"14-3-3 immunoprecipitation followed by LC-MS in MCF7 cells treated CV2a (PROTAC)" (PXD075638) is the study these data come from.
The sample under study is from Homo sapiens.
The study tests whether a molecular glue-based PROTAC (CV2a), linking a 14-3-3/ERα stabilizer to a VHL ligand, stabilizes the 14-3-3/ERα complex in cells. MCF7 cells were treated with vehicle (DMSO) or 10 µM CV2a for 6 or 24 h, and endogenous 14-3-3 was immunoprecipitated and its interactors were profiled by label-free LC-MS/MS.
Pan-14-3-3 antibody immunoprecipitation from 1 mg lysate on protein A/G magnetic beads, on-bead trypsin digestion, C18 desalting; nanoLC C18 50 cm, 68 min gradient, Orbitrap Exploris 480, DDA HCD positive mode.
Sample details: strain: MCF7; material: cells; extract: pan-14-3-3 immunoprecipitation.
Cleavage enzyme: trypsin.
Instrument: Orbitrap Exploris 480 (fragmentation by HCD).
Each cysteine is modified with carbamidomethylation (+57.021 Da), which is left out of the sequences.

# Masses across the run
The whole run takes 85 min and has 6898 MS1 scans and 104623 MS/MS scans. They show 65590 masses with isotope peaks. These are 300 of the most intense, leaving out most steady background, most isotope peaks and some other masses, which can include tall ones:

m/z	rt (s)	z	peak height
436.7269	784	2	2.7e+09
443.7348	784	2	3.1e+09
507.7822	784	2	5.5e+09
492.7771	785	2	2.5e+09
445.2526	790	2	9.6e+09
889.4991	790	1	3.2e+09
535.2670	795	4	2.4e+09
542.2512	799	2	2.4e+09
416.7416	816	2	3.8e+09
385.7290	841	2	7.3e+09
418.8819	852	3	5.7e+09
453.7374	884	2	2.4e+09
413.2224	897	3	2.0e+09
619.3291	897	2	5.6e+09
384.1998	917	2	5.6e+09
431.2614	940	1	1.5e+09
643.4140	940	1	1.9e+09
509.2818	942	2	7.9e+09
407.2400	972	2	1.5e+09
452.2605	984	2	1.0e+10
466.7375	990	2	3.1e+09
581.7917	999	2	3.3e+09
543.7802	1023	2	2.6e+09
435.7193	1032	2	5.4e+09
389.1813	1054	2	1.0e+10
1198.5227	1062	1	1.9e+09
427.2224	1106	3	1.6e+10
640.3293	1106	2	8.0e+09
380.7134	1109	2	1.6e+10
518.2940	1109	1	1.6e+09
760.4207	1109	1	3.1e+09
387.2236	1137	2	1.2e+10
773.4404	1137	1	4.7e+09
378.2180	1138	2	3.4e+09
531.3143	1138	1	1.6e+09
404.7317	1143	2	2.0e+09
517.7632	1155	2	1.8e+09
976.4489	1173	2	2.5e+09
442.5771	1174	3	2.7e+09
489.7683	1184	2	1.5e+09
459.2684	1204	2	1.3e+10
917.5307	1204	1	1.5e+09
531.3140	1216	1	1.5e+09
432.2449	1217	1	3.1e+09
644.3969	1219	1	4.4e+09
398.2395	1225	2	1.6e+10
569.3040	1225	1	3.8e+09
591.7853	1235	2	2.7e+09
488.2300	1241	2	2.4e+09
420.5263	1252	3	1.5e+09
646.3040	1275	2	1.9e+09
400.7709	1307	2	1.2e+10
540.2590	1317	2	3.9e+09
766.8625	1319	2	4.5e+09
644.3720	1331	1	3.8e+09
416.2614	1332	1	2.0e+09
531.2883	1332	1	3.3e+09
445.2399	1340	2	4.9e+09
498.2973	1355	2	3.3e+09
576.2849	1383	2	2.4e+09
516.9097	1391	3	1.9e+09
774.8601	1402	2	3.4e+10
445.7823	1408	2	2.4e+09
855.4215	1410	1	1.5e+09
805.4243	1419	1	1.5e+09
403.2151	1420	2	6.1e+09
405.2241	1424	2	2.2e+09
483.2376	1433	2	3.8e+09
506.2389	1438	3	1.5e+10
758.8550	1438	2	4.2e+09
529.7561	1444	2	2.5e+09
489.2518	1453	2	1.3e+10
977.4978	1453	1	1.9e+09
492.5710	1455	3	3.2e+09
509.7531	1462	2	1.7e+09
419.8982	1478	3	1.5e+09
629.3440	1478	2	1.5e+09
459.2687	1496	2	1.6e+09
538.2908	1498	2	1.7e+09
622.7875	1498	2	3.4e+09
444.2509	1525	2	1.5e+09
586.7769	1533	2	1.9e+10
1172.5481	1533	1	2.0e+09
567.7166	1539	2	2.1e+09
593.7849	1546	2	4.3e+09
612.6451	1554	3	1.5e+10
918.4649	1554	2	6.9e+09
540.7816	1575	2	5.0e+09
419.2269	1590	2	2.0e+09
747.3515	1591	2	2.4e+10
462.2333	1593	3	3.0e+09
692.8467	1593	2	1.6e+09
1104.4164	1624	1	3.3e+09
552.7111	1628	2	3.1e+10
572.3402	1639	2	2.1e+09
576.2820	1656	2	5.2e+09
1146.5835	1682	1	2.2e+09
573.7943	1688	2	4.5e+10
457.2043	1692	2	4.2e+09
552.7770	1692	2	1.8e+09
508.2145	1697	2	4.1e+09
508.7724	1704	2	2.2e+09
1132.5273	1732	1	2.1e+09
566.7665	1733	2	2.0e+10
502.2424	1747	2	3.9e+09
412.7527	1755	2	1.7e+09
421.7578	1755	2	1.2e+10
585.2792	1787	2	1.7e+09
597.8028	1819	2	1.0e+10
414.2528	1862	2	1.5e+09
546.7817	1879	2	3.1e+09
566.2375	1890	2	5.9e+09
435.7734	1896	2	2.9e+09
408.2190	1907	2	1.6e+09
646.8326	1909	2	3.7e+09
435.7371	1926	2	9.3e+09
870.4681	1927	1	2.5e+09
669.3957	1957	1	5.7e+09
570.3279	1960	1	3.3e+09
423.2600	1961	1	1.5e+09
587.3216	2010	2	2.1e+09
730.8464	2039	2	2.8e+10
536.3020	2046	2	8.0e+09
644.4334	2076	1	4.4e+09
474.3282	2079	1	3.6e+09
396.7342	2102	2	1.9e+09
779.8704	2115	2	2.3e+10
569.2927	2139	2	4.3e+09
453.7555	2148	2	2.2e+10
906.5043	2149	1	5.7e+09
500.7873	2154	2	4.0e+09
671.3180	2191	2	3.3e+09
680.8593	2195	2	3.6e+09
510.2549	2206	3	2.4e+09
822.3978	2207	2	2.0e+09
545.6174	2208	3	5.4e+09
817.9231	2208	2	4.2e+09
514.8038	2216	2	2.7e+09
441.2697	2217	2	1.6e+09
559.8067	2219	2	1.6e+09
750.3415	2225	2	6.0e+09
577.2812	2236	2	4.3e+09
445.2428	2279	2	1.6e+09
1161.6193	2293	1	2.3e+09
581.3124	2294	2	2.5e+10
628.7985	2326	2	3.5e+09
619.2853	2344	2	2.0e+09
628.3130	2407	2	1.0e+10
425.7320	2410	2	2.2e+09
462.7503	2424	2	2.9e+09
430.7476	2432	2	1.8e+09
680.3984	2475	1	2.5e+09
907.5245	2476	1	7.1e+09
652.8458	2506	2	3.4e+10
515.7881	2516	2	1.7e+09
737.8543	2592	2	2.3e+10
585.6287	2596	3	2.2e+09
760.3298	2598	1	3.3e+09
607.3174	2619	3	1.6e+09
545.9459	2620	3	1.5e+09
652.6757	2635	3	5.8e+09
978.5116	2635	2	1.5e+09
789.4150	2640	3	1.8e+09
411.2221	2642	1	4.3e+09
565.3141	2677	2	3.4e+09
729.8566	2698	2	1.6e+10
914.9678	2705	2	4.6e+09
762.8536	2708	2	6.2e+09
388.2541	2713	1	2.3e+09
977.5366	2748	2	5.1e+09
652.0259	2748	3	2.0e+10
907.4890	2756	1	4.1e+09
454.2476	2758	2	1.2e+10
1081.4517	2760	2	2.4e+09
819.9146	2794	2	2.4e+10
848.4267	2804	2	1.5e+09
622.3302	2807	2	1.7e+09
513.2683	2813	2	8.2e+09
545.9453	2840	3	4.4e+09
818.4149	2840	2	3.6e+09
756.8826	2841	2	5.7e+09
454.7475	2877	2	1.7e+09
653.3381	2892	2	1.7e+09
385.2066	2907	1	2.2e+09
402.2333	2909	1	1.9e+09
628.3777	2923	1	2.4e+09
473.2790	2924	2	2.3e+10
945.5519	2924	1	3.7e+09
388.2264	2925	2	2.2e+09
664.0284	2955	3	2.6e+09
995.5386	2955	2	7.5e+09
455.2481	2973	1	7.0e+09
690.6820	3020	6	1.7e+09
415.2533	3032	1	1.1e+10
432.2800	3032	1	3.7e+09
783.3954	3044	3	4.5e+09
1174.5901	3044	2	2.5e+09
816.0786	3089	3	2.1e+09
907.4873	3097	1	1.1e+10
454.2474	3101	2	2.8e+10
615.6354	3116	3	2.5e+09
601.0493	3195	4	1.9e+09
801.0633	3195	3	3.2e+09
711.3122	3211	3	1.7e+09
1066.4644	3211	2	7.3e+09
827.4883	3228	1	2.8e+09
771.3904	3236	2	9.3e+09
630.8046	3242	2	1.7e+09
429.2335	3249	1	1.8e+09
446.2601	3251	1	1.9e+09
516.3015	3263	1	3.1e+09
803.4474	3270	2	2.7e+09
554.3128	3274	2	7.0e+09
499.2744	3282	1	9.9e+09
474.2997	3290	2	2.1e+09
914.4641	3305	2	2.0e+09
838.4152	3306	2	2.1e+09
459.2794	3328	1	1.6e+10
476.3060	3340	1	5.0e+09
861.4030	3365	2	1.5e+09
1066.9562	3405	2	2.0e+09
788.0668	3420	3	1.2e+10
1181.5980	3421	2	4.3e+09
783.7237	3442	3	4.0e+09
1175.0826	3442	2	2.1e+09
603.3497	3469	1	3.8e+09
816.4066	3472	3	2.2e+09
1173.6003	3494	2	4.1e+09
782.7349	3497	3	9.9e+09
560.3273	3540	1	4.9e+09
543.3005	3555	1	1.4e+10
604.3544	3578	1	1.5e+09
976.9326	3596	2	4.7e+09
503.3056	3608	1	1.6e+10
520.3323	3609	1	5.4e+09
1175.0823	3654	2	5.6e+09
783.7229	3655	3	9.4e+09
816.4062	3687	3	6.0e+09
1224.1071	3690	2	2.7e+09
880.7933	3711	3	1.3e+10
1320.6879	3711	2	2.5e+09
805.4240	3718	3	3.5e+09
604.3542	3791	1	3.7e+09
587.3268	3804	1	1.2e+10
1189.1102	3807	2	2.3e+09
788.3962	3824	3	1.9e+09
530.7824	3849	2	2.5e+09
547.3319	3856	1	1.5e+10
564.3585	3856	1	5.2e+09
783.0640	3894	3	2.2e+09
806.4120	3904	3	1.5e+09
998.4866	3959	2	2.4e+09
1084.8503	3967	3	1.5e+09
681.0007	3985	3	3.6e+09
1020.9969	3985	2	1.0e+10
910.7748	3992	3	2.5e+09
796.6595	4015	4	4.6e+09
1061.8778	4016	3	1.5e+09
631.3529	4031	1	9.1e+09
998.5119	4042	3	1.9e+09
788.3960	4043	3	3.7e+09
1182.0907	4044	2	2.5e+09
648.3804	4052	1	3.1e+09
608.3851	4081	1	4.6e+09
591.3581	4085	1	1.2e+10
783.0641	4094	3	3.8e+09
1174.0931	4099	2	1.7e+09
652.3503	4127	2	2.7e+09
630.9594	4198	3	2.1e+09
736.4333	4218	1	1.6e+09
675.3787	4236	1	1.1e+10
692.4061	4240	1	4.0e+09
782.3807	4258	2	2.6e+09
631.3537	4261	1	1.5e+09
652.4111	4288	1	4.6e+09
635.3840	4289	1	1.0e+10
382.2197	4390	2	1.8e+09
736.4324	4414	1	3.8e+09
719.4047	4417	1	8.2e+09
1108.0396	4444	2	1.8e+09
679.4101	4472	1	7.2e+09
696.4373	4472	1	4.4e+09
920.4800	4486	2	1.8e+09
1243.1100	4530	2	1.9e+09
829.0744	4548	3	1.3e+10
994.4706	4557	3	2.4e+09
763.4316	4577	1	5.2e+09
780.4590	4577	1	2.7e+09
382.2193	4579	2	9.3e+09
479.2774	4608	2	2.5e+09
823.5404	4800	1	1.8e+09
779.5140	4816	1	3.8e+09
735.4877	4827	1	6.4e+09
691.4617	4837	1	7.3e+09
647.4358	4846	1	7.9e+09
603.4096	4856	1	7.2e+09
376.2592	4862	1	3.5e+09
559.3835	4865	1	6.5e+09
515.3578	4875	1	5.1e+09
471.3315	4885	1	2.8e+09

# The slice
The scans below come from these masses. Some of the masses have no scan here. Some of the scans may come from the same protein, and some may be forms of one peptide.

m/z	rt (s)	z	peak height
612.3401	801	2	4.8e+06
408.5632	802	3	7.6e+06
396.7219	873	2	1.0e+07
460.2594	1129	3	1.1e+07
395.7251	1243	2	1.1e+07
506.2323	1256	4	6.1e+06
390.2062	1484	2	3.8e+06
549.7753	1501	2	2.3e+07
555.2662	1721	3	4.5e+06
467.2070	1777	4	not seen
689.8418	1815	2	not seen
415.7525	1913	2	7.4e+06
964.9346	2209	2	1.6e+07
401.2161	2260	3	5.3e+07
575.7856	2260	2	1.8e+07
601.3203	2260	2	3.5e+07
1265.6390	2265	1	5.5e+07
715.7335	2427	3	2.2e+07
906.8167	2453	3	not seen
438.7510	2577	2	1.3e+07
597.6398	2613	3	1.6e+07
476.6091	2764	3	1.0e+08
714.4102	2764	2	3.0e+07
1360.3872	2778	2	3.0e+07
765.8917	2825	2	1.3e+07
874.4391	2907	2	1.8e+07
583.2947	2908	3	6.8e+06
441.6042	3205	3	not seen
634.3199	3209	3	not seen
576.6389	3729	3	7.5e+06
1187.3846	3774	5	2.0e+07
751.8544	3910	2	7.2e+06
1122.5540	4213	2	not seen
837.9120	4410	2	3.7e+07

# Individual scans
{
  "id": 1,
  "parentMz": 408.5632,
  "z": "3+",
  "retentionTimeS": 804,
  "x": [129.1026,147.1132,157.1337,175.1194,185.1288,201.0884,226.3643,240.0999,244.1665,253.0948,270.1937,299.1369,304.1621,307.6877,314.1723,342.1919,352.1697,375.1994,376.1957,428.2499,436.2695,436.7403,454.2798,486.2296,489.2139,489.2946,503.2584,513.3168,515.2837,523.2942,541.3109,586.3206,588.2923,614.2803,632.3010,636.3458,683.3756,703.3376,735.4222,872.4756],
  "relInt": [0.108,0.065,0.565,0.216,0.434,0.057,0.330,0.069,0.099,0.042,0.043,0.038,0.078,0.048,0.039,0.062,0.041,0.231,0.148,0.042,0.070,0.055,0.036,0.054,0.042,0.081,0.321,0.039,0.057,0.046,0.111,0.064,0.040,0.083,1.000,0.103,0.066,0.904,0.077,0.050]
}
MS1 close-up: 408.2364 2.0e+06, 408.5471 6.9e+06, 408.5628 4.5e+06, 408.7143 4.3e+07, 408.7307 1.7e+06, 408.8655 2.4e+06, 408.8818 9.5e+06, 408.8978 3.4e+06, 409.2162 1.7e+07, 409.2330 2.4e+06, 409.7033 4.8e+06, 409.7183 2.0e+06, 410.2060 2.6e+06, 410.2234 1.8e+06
Peaks accounted for:
b3-H2O^2 175.1194
b5 541.3109
y1-H2O 129.1026
y2 244.1665
b4-H2O 436.2695
y7 683.3756
y1 147.1132
y6 586.3206
y7^2 342.1919
y5 515.2837
b2 270.1937
y4 428.2499
a5 513.3168
y3-NH3 314.1723
b4 454.2798
Candidate sequences:
1. RLPSSPASPSPK	0.99
Apparently also in the isolation window: VDHHVFISNR (3+), giving y3 376.1957, b5 588.2923, y5 636.3458, y6 735.4222, y7 872.4756

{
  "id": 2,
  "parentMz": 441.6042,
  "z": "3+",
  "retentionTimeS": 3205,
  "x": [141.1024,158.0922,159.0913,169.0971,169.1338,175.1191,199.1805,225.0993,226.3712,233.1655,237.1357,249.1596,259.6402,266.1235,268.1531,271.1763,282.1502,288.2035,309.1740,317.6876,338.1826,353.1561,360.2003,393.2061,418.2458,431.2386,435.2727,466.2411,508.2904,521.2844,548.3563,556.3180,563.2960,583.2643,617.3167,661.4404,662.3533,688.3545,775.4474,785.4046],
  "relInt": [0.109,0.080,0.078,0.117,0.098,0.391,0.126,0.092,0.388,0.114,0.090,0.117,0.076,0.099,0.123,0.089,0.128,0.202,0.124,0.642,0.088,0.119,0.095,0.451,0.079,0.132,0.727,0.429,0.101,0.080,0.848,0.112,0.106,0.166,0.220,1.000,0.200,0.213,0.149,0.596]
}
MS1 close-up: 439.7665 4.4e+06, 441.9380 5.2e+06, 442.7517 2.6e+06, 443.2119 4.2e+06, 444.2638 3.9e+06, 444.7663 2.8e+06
Peaks accounted for:
y5 661.4404
y4 548.3563
y3 435.2727
b4 466.2411
y1 175.1191
y2 288.2035
b7 775.4474
b5^2 282.1502
SHQ internal 353.1561
b5 563.2960
HQ internal 266.1235
SH internal 225.0993
y2-NH3 271.1763
b3 338.1826
y1-NH3 158.0922
y3-NH3 418.2458
Candidate sequences:
1. LSHQPVLLFLR	0.99

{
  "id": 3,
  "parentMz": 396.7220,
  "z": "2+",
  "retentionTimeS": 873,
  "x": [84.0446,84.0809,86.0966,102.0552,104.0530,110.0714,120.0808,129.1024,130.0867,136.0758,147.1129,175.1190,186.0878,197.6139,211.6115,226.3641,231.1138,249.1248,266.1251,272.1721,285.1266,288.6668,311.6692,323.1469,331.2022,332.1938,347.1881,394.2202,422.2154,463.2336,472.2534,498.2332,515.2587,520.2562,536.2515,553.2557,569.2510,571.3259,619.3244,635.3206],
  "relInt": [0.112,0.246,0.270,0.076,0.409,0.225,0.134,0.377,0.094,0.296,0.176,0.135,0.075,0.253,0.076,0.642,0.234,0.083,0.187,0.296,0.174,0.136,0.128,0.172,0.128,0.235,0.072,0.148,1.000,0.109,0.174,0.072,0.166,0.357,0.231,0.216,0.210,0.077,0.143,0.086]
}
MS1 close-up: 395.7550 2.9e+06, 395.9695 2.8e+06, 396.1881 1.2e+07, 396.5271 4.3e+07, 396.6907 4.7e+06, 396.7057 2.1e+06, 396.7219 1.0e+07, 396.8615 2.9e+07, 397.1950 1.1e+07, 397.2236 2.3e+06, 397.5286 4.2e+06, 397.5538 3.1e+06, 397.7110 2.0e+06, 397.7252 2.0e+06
Peaks accounted for: none
Candidate sequences: unidentified

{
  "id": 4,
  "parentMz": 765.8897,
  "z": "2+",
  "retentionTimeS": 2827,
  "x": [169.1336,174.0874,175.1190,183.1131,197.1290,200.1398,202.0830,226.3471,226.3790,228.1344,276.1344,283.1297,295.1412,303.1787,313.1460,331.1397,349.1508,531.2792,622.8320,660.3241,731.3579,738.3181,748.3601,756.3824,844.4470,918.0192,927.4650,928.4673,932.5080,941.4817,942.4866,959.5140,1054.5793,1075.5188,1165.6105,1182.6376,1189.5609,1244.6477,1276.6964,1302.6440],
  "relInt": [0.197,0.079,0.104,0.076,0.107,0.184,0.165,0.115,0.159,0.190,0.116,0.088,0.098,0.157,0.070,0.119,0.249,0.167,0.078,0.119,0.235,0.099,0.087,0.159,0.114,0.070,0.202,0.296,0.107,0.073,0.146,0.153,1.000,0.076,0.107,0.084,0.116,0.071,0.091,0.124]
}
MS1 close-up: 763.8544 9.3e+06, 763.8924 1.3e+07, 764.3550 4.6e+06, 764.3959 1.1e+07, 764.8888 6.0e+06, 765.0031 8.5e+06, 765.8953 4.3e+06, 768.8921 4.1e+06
Peaks accounted for:
y10 1054.5793
b3 349.1508
y7 731.3579
y5 531.2792
b2 202.0830
y6 660.3241
b3-H2O 331.1397
FQ internal 276.1344
y8 844.4470
y11-NH3 1165.6105
y11 1182.6376
a2 174.0874
Candidate sequences:
1. NSFQPLIAEGPETK	0.90

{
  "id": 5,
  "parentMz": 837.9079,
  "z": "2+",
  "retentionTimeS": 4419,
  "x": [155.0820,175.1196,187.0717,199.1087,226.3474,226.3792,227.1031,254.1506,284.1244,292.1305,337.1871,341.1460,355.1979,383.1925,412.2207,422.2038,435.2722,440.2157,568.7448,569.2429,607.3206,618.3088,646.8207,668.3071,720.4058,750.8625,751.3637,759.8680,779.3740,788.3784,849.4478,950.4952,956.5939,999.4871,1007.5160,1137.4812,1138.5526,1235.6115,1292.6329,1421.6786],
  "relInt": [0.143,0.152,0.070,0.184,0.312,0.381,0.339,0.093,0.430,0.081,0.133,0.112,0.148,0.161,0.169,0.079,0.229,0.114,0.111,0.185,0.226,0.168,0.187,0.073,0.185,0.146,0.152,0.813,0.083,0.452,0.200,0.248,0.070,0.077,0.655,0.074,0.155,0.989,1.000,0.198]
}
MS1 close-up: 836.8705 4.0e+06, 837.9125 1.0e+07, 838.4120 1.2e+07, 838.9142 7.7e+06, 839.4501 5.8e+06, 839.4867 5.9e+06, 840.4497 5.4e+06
Peaks accounted for:
y12 1292.6329
y11 1235.6115
y14^2 759.8680
y9 1007.5160
y15^2 788.3784
GPE internal 284.1244
PE internal 227.1031
y8 950.4952
y3 435.2722
y5 607.3206
y7 849.4478
y13 1421.6786
y12^2 646.8207
PEGPMG internal 569.2429
y6 720.4058
PE-CO internal 199.1087
a5 412.2207
y11^2 618.3088
b4 383.1925
y10 1138.5526
y14-H2O^2 13C 751.3637
y1 175.1196
a4 355.1979
y14-H2O^2 750.8625
GP internal 155.0820
b5 440.2157
GPEG internal 341.1460
b3 254.1506
y15-H2O^2 779.3740
b5-H2O 422.2038
b7 668.3071
EG internal 187.0717
Candidate sequences:
1. VGPEGPMGTELGDFLR	0.90

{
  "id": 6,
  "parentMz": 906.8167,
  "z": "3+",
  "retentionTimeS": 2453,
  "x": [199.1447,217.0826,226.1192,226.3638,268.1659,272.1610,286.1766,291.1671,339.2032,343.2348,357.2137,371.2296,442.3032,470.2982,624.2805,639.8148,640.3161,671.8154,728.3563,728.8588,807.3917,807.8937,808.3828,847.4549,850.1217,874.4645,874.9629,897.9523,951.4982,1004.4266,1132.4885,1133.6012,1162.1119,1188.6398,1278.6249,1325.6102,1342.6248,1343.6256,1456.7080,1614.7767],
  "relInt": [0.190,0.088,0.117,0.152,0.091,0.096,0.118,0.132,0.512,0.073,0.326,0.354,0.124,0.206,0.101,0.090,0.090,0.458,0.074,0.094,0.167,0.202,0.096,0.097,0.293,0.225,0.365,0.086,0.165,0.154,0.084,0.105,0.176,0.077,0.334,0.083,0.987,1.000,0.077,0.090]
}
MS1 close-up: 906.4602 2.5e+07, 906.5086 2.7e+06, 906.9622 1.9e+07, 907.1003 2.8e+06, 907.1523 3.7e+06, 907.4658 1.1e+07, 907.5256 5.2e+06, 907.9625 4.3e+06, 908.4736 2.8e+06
Peaks accounted for:
y23^2 1162.1119
y18^2 951.4982
y22^2 1133.6012
b3 268.1659
Candidate sequences:
1. AVPQGPPGLPPRPPLSSSSPQPSQPSR	0.60
2. none of these	0.40

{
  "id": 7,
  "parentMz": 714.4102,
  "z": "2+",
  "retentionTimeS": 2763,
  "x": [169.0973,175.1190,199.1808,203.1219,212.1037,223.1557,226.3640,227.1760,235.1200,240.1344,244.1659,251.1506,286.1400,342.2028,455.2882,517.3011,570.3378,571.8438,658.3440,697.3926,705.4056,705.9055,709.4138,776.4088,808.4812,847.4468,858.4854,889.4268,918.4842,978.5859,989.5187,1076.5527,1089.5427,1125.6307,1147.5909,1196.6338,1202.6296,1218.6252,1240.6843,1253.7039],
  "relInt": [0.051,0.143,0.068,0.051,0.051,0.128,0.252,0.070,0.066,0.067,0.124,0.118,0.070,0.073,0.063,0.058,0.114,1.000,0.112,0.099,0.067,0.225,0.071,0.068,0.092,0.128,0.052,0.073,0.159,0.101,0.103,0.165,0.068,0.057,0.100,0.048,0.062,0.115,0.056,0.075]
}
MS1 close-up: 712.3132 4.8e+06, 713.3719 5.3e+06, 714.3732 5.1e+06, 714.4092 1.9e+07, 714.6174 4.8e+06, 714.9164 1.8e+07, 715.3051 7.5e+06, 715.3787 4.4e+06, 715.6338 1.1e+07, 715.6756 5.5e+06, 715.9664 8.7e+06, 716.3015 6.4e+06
Peaks accounted for:
y11^2 571.8438
y1 175.1190
y6 570.3378
y10-NH3 978.5859
y8-NH3 808.4812
b13 1253.7039
y7-NH3 709.4138
b3 286.1400
parent-H2O^2 705.4056
b11 1125.6307
y12-NH3 1240.6843
b8 858.4854
Candidate sequences:
1. VADFGLVRPLGGAR	0.90

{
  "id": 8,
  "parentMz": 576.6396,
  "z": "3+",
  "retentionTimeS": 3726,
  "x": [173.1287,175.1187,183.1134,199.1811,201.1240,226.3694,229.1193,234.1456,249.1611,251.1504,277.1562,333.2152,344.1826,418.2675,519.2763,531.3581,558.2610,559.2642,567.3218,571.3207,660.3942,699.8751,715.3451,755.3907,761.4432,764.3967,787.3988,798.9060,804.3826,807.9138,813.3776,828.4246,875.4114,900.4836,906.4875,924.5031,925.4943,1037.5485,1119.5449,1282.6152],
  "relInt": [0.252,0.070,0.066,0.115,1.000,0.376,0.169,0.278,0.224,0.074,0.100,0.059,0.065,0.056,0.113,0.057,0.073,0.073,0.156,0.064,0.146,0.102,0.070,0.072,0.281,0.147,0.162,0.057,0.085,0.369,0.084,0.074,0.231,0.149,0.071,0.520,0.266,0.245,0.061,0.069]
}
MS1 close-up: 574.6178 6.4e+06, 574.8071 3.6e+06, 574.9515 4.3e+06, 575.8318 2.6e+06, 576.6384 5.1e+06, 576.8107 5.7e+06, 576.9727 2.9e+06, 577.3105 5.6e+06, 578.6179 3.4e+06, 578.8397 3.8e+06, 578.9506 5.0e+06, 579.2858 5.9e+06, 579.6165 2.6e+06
Peaks accounted for:
b2 201.1240
y13^2 807.9138
y2 234.1456
a2 173.1287
y8 1037.5485
IY-CO internal 249.1611
y6 787.3988
y7 900.4836
y12^2 764.3967
y8^2 519.2763
y11^2 699.8751
IY internal 277.1562
LH internal 251.1504
b7 828.4246
y12-H2O^2 755.3907
b2-H2O 183.1134
y3 333.2152
y13-H2O^2 798.9060
Candidate sequences:
1. LSETFLHIYQYVSK	0.99

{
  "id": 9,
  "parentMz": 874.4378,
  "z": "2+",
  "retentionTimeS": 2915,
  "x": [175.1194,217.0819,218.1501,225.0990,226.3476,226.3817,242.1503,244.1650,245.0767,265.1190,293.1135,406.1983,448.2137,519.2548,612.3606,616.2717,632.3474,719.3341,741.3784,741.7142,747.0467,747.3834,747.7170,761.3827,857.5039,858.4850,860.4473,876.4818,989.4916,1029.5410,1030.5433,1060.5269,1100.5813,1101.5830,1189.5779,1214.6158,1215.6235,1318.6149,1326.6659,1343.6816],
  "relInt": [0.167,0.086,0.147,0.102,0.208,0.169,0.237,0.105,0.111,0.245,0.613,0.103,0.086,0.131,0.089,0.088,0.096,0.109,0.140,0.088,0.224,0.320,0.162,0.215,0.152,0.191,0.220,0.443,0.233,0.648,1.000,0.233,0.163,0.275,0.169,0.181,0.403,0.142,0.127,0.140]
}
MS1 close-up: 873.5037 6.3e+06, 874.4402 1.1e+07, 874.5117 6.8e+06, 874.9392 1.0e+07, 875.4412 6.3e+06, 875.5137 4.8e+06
Peaks accounted for:
y9 1029.5410
b2 293.1135
a2 265.1190
y11 1214.6158
y10 1100.5813
y2 218.1501
b6 719.3341
b3 406.1983
Candidate sequences:
1. YEIQNAPEQACLLAK	0.90

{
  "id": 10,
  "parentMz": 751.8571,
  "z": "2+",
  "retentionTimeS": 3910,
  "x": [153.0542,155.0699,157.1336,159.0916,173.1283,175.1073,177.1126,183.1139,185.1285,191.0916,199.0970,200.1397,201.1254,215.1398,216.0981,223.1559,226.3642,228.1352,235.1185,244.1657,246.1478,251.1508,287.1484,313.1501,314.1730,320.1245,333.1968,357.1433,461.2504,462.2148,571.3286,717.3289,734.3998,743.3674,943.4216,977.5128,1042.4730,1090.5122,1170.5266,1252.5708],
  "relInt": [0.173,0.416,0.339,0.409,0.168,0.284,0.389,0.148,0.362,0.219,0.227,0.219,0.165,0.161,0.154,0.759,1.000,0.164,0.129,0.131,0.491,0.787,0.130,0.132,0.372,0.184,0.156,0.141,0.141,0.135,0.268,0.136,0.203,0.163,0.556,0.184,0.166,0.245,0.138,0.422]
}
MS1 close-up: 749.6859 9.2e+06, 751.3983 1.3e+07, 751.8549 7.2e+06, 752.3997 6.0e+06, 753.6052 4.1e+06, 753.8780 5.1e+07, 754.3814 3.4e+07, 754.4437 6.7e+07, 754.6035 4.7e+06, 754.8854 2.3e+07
Peaks accounted for:
b2 251.1508
a2 223.1559
y9 1252.5708
Imm-W 159.0916
b8 1042.4730
y2 333.1968
y3 461.2504
b9 1170.5266
Candidate sequences:
1. HLWDEDFVQWK	0.90

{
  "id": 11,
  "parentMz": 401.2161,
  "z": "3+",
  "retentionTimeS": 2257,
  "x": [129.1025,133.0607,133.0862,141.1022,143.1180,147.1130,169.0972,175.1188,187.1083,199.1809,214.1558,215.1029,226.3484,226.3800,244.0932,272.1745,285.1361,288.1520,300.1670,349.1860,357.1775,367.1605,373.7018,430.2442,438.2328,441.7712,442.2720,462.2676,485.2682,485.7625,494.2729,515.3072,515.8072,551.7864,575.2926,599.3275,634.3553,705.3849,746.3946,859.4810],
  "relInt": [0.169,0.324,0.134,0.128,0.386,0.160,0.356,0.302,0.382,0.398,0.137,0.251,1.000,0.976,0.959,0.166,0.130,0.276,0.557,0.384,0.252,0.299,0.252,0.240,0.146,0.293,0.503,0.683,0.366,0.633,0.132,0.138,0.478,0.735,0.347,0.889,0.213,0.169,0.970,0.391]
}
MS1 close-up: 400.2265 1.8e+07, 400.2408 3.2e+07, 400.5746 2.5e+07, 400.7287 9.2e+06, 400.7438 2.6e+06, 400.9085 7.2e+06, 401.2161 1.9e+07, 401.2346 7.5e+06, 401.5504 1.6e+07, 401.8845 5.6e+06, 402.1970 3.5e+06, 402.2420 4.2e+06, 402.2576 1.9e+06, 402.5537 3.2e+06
Peaks accounted for:
y6 746.3946
DQ internal 244.0932
y5 599.3275
y9^2 551.7864
y4 462.2676
y8-NH3^2 485.7625
y5^2 300.1670
y7 859.4810
y3 349.1860
a2 187.1083
y8-H2O^2 485.2682
y1 175.1188
y6^2 373.7018
DQL internal 357.1775
b2 215.1029
y7^2 430.2442
b4-H2O 438.2328
y8^2 494.2729
FH internal 285.1361
Candidate sequences:
1. VDQLFHLSSR	0.99

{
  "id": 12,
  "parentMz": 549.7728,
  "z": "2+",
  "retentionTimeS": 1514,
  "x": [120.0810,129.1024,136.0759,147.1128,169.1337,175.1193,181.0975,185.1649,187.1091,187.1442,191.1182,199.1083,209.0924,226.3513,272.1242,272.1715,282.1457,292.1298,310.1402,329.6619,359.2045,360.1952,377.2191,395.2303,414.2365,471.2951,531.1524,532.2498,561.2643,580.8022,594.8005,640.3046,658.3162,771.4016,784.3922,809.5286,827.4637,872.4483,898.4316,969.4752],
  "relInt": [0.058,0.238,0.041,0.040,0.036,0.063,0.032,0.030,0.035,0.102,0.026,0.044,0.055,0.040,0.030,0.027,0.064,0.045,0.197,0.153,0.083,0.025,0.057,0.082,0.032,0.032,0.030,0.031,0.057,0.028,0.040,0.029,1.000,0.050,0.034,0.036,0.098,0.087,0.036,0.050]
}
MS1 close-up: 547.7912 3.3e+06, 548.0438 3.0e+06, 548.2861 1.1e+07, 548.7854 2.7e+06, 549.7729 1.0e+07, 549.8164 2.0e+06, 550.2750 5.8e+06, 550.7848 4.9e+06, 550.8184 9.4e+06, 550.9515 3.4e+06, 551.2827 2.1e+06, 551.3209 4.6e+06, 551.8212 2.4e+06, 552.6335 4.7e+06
Peaks accounted for:
y6 658.3162
b3-H2O 310.1402
y6^2 329.6619
y8 872.4483
y3 359.2045
y1 175.1193
y5 561.2643
b2-H2O 209.0924
y7 771.4016
a2 199.1083
y6-H2O 640.3046
y2 272.1715
Candidate sequences:
1. EPTLPSDSPR	0.99

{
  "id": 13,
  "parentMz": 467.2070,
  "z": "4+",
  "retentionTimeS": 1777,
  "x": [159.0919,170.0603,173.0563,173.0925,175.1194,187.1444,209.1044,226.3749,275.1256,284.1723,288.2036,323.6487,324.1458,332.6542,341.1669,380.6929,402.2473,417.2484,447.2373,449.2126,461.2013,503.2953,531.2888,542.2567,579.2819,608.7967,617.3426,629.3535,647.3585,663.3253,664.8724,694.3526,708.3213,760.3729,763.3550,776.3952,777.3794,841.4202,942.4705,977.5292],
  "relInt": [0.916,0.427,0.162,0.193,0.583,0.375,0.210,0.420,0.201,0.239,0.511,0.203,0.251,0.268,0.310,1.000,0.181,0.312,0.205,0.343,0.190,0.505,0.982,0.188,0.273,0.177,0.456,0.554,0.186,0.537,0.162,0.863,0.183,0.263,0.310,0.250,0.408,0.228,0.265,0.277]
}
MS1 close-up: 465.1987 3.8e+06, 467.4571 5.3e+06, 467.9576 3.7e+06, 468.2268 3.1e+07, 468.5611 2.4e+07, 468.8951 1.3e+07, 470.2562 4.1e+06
Peaks accounted for:
y5 617.3426
y6 777.3794
y2 284.1723
y3 447.2373
b2 173.0563
Candidate sequences:
1. DGTGHYLCNACGLYHK	0.90

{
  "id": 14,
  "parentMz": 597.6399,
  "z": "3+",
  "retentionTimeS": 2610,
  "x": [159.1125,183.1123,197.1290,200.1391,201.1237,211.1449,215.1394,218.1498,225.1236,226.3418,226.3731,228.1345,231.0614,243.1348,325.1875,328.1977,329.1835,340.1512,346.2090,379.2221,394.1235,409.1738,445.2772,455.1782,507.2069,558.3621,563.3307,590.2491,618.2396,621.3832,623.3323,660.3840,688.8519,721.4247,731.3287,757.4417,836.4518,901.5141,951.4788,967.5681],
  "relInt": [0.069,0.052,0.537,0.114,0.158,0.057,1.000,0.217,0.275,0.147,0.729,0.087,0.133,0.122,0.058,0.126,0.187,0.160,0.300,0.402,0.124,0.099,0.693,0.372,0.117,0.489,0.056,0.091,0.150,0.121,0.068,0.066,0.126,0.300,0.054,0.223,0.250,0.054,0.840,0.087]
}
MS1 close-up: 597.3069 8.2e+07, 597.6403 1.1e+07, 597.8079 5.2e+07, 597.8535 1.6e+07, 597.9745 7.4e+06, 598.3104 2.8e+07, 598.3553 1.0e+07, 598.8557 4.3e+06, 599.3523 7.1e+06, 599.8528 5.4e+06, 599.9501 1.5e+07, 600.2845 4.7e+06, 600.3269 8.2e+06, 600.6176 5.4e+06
Peaks accounted for:
a2 201.1237
y11^2 688.8519
y5 621.3832
y10^2 623.3323
Candidate sequences:
1. EVSVMMNLEHPHVLR	0.60
2. none of these	0.40
Apparently also in the isolation window: EIDDYIVQAK (2+), giving y2 218.1498, b2 243.1348, y3 346.2090, y4 445.2772, y5 558.3621, y6 721.4247, y7 836.4518, y8 951.4788

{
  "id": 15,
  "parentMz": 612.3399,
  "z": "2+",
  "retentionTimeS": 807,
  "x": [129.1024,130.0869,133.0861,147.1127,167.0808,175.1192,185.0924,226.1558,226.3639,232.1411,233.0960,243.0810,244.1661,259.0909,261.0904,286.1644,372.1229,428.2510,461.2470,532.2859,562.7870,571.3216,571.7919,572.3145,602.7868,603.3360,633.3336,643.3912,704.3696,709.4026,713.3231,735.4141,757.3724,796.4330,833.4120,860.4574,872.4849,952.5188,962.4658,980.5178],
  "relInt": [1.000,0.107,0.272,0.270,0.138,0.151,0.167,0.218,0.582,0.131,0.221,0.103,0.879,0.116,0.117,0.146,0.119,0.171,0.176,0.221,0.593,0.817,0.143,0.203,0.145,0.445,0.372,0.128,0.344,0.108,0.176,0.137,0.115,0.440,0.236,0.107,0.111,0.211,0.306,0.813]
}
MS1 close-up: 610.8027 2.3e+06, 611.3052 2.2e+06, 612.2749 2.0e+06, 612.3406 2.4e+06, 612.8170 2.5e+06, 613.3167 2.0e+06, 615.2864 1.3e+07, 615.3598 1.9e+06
The same neutral mass as scan 1, in a different charge state and at about the same time. Shared peaks include scan 1's y1, y2 and y4.
Peaks accounted for:
y1-H2O 129.1024
y2 244.1661
b10 980.5178
parent-H2O^2 603.3360
b8 796.4330
y1 147.1127
y2-H2O 226.1558
a10 952.5188
y4 428.2510
b7 709.4026
y1-NH3 130.0869
Candidate sequences:
1. RLPSSPASPSPK	0.90

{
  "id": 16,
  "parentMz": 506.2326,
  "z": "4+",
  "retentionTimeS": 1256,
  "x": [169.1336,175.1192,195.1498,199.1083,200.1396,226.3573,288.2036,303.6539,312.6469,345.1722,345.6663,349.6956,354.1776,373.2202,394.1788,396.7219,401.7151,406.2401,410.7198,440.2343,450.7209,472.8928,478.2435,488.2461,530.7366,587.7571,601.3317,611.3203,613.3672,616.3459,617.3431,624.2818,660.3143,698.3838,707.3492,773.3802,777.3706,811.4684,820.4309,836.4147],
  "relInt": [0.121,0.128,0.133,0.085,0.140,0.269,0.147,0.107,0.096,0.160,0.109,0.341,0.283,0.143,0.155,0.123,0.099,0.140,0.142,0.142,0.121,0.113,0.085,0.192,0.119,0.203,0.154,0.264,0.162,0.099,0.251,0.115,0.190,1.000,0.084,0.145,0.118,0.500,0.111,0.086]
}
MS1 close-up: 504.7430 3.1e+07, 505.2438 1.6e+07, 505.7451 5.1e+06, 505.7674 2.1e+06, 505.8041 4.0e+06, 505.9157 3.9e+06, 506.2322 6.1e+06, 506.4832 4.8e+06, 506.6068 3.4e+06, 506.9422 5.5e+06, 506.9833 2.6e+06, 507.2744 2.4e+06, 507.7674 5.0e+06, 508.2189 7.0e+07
Peaks accounted for:
y5 617.3431
b10^2 587.7571
b7^2 394.1788
b8^2 450.7209
b9^2 530.7366
y6 777.3706
b6 624.2818
b6^2 312.6469
Candidate sequences:
1. RDGTGHYLCNACGLYHK	0.90
Apparently also in the isolation window: KDPHQTLPLDTPR (3+), giving y1 175.1192, y3 373.2202, b4 478.2435, y4 488.2461, y5 601.3317, y6 698.3838, b6 707.3492, y7 811.4684, b7 820.4309

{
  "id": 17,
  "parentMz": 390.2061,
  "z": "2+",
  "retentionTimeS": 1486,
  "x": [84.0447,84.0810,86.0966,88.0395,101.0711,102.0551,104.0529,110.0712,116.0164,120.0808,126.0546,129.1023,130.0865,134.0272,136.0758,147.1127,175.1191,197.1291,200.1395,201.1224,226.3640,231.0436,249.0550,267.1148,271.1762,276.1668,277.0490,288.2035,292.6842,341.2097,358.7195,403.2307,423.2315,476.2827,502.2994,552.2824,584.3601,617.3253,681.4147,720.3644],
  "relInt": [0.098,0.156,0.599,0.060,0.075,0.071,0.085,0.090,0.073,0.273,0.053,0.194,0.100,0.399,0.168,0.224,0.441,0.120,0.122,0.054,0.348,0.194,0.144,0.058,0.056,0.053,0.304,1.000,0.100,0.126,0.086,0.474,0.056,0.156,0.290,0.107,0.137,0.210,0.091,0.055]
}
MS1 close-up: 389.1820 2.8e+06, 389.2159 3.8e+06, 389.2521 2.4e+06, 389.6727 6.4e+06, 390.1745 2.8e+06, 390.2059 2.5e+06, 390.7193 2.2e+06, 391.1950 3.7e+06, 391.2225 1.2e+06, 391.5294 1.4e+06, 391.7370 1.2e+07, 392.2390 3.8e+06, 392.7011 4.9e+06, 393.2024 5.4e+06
Peaks accounted for:
Imm-L/I 86.0966
y1 175.1191
Imm-F 120.0808
y4 476.2827
y2 276.1668
Candidate sequences:
1. SS(-h2o)FSITR	0.30
2. S(-h2o)SFSITR	0.20
3. none of these	0.50

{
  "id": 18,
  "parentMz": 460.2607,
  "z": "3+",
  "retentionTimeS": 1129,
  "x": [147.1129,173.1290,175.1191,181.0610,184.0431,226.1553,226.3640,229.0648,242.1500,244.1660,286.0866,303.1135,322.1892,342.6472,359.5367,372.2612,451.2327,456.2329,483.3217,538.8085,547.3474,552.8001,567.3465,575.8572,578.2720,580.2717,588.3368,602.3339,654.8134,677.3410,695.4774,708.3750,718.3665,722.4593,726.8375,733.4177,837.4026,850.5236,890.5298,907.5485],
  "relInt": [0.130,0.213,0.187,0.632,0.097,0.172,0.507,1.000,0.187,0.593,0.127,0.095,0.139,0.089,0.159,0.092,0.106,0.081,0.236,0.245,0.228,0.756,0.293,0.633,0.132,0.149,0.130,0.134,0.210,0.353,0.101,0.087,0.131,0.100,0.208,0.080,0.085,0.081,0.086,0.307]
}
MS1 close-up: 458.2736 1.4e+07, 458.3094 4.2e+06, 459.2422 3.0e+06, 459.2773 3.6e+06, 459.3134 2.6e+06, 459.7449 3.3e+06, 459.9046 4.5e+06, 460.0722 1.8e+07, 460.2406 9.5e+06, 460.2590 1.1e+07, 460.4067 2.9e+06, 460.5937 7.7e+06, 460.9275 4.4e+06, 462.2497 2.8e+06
Peaks accounted for:
b2 229.0648
y10^2 575.8572
y2 244.1660
y10-NH3^2 567.3465
y8^2 483.3217
y9^2 547.3474
y2-H2O 226.1553
y1 147.1129
b3 286.0866
y6 695.4774
y3 372.2612
b6^2 342.6472
GQNR internal 456.2329
Candidate sequences:
1. MN(-nh3)GQNRPLIKPK	0.70
2. none of these	0.30

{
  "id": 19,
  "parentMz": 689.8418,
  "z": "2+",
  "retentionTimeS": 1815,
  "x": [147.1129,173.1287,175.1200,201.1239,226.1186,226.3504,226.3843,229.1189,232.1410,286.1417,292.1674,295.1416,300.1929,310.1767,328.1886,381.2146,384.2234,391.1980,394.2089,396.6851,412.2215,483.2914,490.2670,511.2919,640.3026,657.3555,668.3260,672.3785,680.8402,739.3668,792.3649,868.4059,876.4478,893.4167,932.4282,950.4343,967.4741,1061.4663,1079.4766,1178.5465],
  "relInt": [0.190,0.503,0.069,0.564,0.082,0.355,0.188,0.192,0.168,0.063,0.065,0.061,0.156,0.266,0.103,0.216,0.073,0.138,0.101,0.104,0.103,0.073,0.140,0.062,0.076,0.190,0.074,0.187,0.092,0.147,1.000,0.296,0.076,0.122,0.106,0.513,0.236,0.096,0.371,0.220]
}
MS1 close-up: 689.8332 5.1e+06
Peaks accounted for:
y8 868.4059
y2 310.1767
y9 967.4741
y3 381.2146
y1 147.1129
y7 739.3668
VVE internal 328.1886
b4 412.2215
b4-H2O 394.2089
parent-H2O^2 680.8402
b2 226.1186
y6 668.3260
a5 483.2914
a4 384.2234
y2-H2O 292.1674
b5 511.2919
b3-H2O 295.1416
Candidate sequences:
1. KN(-nh3)SVVEASEAAYK	0.35
2. none of these	0.65

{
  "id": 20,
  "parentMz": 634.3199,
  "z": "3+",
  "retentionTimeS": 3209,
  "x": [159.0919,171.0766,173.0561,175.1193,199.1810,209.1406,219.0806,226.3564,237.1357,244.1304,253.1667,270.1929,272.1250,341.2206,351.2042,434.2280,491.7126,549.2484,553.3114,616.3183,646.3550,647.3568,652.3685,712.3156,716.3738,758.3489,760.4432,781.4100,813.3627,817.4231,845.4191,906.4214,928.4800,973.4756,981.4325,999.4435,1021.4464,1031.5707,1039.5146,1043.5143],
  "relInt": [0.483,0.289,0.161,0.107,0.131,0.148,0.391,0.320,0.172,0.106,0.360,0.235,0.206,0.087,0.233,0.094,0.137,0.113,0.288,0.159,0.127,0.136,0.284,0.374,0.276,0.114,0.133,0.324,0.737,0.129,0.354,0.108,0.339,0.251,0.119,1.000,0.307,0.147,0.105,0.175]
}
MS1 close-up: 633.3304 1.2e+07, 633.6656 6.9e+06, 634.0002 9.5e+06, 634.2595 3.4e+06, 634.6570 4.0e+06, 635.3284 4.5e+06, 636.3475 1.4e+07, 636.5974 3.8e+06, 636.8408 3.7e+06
Peaks accounted for:
b2-NH3 253.1667
b7 845.4191
y8 928.4800
y7 781.4100
b5 553.3114
y6 652.3685
b6 716.3738
b8 973.4756
b2 270.1929
y3 351.2042
a7 817.4231
b3-H2O^2 175.1193
y9-NH3 1039.5146
Candidate sequences:
1. IRPGEYEQFESTIGFK	0.99

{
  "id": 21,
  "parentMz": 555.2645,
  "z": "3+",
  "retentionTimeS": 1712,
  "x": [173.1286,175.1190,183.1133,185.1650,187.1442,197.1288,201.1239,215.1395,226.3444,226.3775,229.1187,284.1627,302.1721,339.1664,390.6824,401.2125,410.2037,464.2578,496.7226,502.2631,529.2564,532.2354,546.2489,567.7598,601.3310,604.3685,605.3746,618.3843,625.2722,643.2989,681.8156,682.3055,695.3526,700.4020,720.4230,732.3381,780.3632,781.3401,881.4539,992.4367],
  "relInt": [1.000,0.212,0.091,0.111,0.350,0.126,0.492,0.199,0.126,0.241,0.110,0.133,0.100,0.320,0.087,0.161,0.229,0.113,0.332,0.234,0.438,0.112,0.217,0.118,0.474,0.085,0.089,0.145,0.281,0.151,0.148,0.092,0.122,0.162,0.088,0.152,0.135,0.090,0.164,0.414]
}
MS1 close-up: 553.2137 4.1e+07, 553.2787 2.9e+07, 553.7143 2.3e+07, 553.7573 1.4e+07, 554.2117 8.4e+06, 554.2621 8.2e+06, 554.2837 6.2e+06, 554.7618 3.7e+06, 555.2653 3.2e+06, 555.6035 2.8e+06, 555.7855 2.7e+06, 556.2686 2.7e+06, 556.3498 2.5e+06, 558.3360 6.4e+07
Peaks accounted for:
a2 173.1286
b2 201.1239
y4 529.2564
y8 992.4367
LT-CO internal 187.1442
y8^2 496.7226
y11^2 625.2722
y1 175.1190
LT internal 215.1395
y13^2 732.3381
y5 643.2989
y12^2 681.8156
y6 780.3632
b3-H2O 284.1627
LT-H2O internal 197.1288
y10^2 567.7598
LD internal 229.1187
b3 302.1721
b2-H2O 183.1133
y6^2 390.6824
Candidate sequences:
1. SLTLDAAPDHNPPCR	0.99

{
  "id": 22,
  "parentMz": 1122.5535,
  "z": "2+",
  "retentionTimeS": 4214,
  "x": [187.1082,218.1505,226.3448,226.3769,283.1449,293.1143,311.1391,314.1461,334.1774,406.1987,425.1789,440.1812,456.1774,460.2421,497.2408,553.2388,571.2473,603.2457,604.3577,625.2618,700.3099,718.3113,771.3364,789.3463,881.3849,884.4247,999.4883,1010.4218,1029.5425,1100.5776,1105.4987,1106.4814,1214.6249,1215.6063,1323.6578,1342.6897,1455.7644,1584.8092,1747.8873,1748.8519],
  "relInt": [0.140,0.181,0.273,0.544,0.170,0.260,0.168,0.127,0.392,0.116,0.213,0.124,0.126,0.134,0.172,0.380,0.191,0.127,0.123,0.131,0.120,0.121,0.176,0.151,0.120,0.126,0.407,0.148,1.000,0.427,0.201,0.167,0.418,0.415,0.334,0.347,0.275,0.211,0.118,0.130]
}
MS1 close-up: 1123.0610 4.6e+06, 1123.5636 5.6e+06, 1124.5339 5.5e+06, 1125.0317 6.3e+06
Compared with scan 9, the neutral mass is about 496.23 Da heavier. The peaks in common include scan 9's y2, y9, y10 and y11. Shifted by that mass: scan 9's b2 to 789.3463 (b6 here).
Peaks accounted for:
y9 1029.5425
y10 1100.5776
y11 1214.6249
b3 334.1774
y12 1342.6897
y13 1455.7644
YE internal 293.1143
y14 1584.8092
y2 218.1505
b6-H2O 771.3364
b4 497.2408
FY-CO internal 283.1449
FY internal 311.1391
b6 789.3463
b2 187.1082
QNA internal 314.1461
FYYE internal 603.2457
YYE internal 456.1774
b7-H2O 884.4247
y15 1747.8873
YEI internal 406.1987
Candidate sequences:
1. SVFYYEIQNAPEQACLLAK	0.99

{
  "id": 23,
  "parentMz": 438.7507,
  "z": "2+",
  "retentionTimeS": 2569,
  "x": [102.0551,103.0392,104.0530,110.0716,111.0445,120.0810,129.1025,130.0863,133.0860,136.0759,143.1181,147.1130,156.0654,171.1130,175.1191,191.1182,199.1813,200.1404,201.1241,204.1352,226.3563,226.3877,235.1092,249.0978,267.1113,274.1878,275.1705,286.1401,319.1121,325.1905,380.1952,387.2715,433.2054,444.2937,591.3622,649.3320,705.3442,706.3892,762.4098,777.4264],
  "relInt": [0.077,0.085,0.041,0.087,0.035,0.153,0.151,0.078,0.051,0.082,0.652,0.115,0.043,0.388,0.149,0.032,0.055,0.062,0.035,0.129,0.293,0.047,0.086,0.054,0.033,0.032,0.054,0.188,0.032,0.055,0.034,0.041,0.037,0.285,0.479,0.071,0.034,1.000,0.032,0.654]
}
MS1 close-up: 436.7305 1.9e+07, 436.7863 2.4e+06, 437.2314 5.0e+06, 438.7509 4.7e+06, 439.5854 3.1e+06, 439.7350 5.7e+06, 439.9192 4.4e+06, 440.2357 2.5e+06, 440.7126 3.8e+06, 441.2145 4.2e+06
Peaks accounted for:
y6 706.3892
y7 777.4264
a2 143.1181
y5 591.3622
b2 171.1130
y4 444.2937
b3 286.1401
Imm-F 120.0810
y1 175.1191
y3 387.2715
b4 433.2054
y2 274.1878
Candidate sequences:
1. VADFGLVR	0.99

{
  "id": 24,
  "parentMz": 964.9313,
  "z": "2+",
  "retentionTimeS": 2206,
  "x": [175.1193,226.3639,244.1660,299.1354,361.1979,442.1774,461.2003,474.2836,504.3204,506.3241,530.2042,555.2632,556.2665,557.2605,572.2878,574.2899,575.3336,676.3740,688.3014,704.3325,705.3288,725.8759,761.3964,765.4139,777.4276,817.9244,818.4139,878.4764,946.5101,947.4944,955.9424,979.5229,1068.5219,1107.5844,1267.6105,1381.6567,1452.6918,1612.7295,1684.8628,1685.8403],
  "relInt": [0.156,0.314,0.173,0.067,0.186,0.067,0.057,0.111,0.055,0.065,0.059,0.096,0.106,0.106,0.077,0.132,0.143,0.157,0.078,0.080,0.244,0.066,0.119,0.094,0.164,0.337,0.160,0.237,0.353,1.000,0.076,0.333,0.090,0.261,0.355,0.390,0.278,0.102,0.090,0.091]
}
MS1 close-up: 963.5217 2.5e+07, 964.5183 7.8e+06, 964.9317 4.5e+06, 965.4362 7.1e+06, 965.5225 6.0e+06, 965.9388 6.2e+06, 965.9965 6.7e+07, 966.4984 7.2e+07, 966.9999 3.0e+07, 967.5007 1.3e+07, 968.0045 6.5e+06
Peaks accounted for:
y11 1381.6567
y10 1267.6105
y8 979.5229
y12 1452.6918
y9 1107.5844
y7 878.4764
y2 361.1979
y6 777.4276
y5 676.3740
y1 175.1193
y4 575.3336
y3 474.2836
y13 1612.7295
b4-H2O 299.1354
b6-H2O 530.2042
Candidate sequences:
1. AGTSCANCQTTTTTLWR	0.99

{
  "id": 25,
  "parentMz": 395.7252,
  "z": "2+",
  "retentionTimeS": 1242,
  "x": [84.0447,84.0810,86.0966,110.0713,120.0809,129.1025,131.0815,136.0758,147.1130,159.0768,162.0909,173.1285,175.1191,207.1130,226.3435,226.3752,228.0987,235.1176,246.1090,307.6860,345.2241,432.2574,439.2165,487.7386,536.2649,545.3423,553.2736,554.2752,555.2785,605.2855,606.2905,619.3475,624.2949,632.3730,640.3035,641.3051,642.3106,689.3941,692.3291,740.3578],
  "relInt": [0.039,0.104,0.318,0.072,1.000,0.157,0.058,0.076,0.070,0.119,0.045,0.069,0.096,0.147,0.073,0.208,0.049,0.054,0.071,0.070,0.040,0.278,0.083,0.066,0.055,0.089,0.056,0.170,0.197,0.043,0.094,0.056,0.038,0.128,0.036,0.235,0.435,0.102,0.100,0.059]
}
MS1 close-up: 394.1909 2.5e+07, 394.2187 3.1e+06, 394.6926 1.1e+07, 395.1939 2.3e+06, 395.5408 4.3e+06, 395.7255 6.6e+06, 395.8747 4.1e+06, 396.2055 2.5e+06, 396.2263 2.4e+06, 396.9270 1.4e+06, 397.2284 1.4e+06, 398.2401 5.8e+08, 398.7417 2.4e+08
Peaks accounted for:
Imm-L/I 86.0966
y4 432.2574
y6 632.3730
b2 159.0768
y7 689.3941
y1 175.1191
y5 545.3423
b3 246.1090
y6-H2O^2 307.6860
a2 131.0815
b3-H2O 228.0987
y3 345.2241
Candidate sequences:
1. TGSISLGR	0.99

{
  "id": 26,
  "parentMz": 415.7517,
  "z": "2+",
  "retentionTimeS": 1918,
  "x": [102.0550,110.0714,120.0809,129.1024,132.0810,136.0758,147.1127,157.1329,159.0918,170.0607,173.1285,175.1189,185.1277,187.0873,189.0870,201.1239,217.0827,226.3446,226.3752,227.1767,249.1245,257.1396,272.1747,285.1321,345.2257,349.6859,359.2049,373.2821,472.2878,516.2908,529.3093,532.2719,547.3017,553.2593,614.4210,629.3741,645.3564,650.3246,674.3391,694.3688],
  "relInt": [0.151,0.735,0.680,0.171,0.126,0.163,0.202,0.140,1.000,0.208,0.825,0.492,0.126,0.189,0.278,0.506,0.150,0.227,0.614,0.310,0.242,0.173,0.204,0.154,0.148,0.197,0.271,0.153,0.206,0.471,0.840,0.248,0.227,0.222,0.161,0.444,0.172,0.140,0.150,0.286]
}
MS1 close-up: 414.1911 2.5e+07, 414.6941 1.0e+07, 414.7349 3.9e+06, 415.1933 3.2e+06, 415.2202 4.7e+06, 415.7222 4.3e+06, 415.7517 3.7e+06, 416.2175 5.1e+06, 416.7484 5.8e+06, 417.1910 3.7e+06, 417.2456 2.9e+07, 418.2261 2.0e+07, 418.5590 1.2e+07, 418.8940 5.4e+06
Peaks accounted for:
a2 189.0870
y1 147.1127
y1-H2O 129.1024
y6 614.4210
y3 373.2821
Imm-E 102.0550
b2 217.0827
Candidate sequences:
1. SEAVALLK	0.85
2. none of these	0.15

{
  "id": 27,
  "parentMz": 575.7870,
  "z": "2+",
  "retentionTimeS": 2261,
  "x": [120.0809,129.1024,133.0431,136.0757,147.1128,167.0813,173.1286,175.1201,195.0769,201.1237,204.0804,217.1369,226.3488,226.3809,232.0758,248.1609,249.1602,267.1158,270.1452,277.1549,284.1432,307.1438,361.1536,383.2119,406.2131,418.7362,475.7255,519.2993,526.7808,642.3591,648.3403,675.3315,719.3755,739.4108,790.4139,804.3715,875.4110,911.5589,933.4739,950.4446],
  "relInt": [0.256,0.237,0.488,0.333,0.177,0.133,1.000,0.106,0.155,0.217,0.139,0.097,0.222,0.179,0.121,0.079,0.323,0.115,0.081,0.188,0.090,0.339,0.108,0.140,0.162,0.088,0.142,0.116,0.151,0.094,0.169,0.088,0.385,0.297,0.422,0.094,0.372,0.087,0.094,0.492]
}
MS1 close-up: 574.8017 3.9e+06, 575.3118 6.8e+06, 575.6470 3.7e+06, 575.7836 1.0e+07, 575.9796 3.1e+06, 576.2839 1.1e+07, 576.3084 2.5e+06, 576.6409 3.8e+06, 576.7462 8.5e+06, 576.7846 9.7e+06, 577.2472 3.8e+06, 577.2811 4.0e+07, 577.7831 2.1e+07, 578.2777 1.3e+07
Peaks accounted for:
a2 173.1286
y8 950.4446
Imm-C(cam) 133.0431
y7 790.4139
y6 719.3755
y2 307.1438
y1-H2O 129.1024
b2 201.1237
y1 147.1128
y5 648.3403
y3 406.2131
y8^2 475.7255
CA-CO internal 204.0804
CA internal 232.0758
y4 519.2993
b3 361.1536
Candidate sequences:
1. SLCAAELVCK	0.90

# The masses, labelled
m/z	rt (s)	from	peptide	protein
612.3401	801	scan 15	RLPSSPASPSPK	EPB41L1
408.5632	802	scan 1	RLPSSPASPSPK	EPB41L1
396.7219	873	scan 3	no label	-
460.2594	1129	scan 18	MN(-nh3)GQNRPLIKPK (uncertain)	GATA3 (or a close relative), if the peptide is right
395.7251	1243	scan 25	TGSISLGR	STARD13
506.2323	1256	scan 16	RDGTGHYLCNACGLYHK	GATA3 (or a close relative)
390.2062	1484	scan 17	SS(-h2o)FSITR (only a guess)	THRAP3, if the peptide is right
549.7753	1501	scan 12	EPTLPSDSPR	TNK1
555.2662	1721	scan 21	SLTLDAAPDHNPPCR	NBR1
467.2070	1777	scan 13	DGTGHYLCNACGLYHK	GATA3 (or a close relative)
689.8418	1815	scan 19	KN(-nh3)SVVEASEAAYK (only a guess)	YWHAH, if the peptide is right
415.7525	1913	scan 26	SEAVALLK	LNX1
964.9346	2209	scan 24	AGTSCANCQTTTTTLWR	GATA3
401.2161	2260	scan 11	VDQLFHLSSR	TNK1
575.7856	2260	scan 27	SLCAAELVCK	BTRC (or a close relative)
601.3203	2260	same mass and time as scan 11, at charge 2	VDQLFHLSSR	TNK1
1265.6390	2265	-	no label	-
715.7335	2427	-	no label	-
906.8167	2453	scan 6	AVPQGPPGLPPRPPLSSSSPQPSQPSR (uncertain)	TNK1, if the peptide is right
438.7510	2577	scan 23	VADFGLVR	TNK1
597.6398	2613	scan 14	EVSVMMNLEHPHVLR (uncertain)	TNK1, if the peptide is right
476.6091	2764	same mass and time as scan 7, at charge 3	VADFGLVRPLGGAR	TNK1
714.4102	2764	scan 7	VADFGLVRPLGGAR	TNK1
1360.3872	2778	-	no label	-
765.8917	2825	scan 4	NSFQPLIAEGPETK	STARD13
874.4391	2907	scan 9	YEIQNAPEQACLLAK	YWHAH
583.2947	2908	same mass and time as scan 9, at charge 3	YEIQNAPEQACLLAK	YWHAH
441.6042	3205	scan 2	LSHQPVLLFLR	SNX24
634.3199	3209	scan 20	IRPGEYEQFESTIGFK	EPB41L1
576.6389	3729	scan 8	LSETFLHIYQYVSK	STARD13
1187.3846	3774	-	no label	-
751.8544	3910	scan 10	HLWDEDFVQWK	STARD13
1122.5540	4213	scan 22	SVFYYEIQNAPEQACLLAK	YWHAH
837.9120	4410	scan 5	VGPEGPMGTELGDFLR	TNK1

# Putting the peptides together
- Scans 1, 15 and 20: 2 peptides of Band 4.1-like protein 1 (EPB41L1, Q9H4G0). These scans cover residues 338-353 and 537-548 of its 881 residues.
- Scans 4, 8, 10 and 25: 4 peptides of StAR-related lipid transfer protein 13 (STARD13, Q9Y3M8). These scans cover residues 428-435, 751-764, 975-985 and 1099-1112 of its 1113 residues.
- Scans 5, 7, 11, 12 and 23: 5 peptides of Non-receptor tyrosine-protein kinase TNK1 (TNK1, Q13470). These scans cover residues 89-98, 152-167, 261-274 and 630-639 of its 666 residues. Scans 6 and 14 may belong here too.
- Scans 9 and 22: 2 peptides of 14-3-3 protein eta (YWHAH, Q04917). These scans cover residues 180-198 of its 246 residues. Scan 19 may belong here too.
- Scans 13, 16 and 24: 3 peptides of Trans-acting T-cell-specific transcription factor GATA-3 (GATA3, P23771). These scans cover residues 276-292 and 313-329 of its 443 residues. 2 of the peptides could also come from a close relative. Scan 18 may belong here too.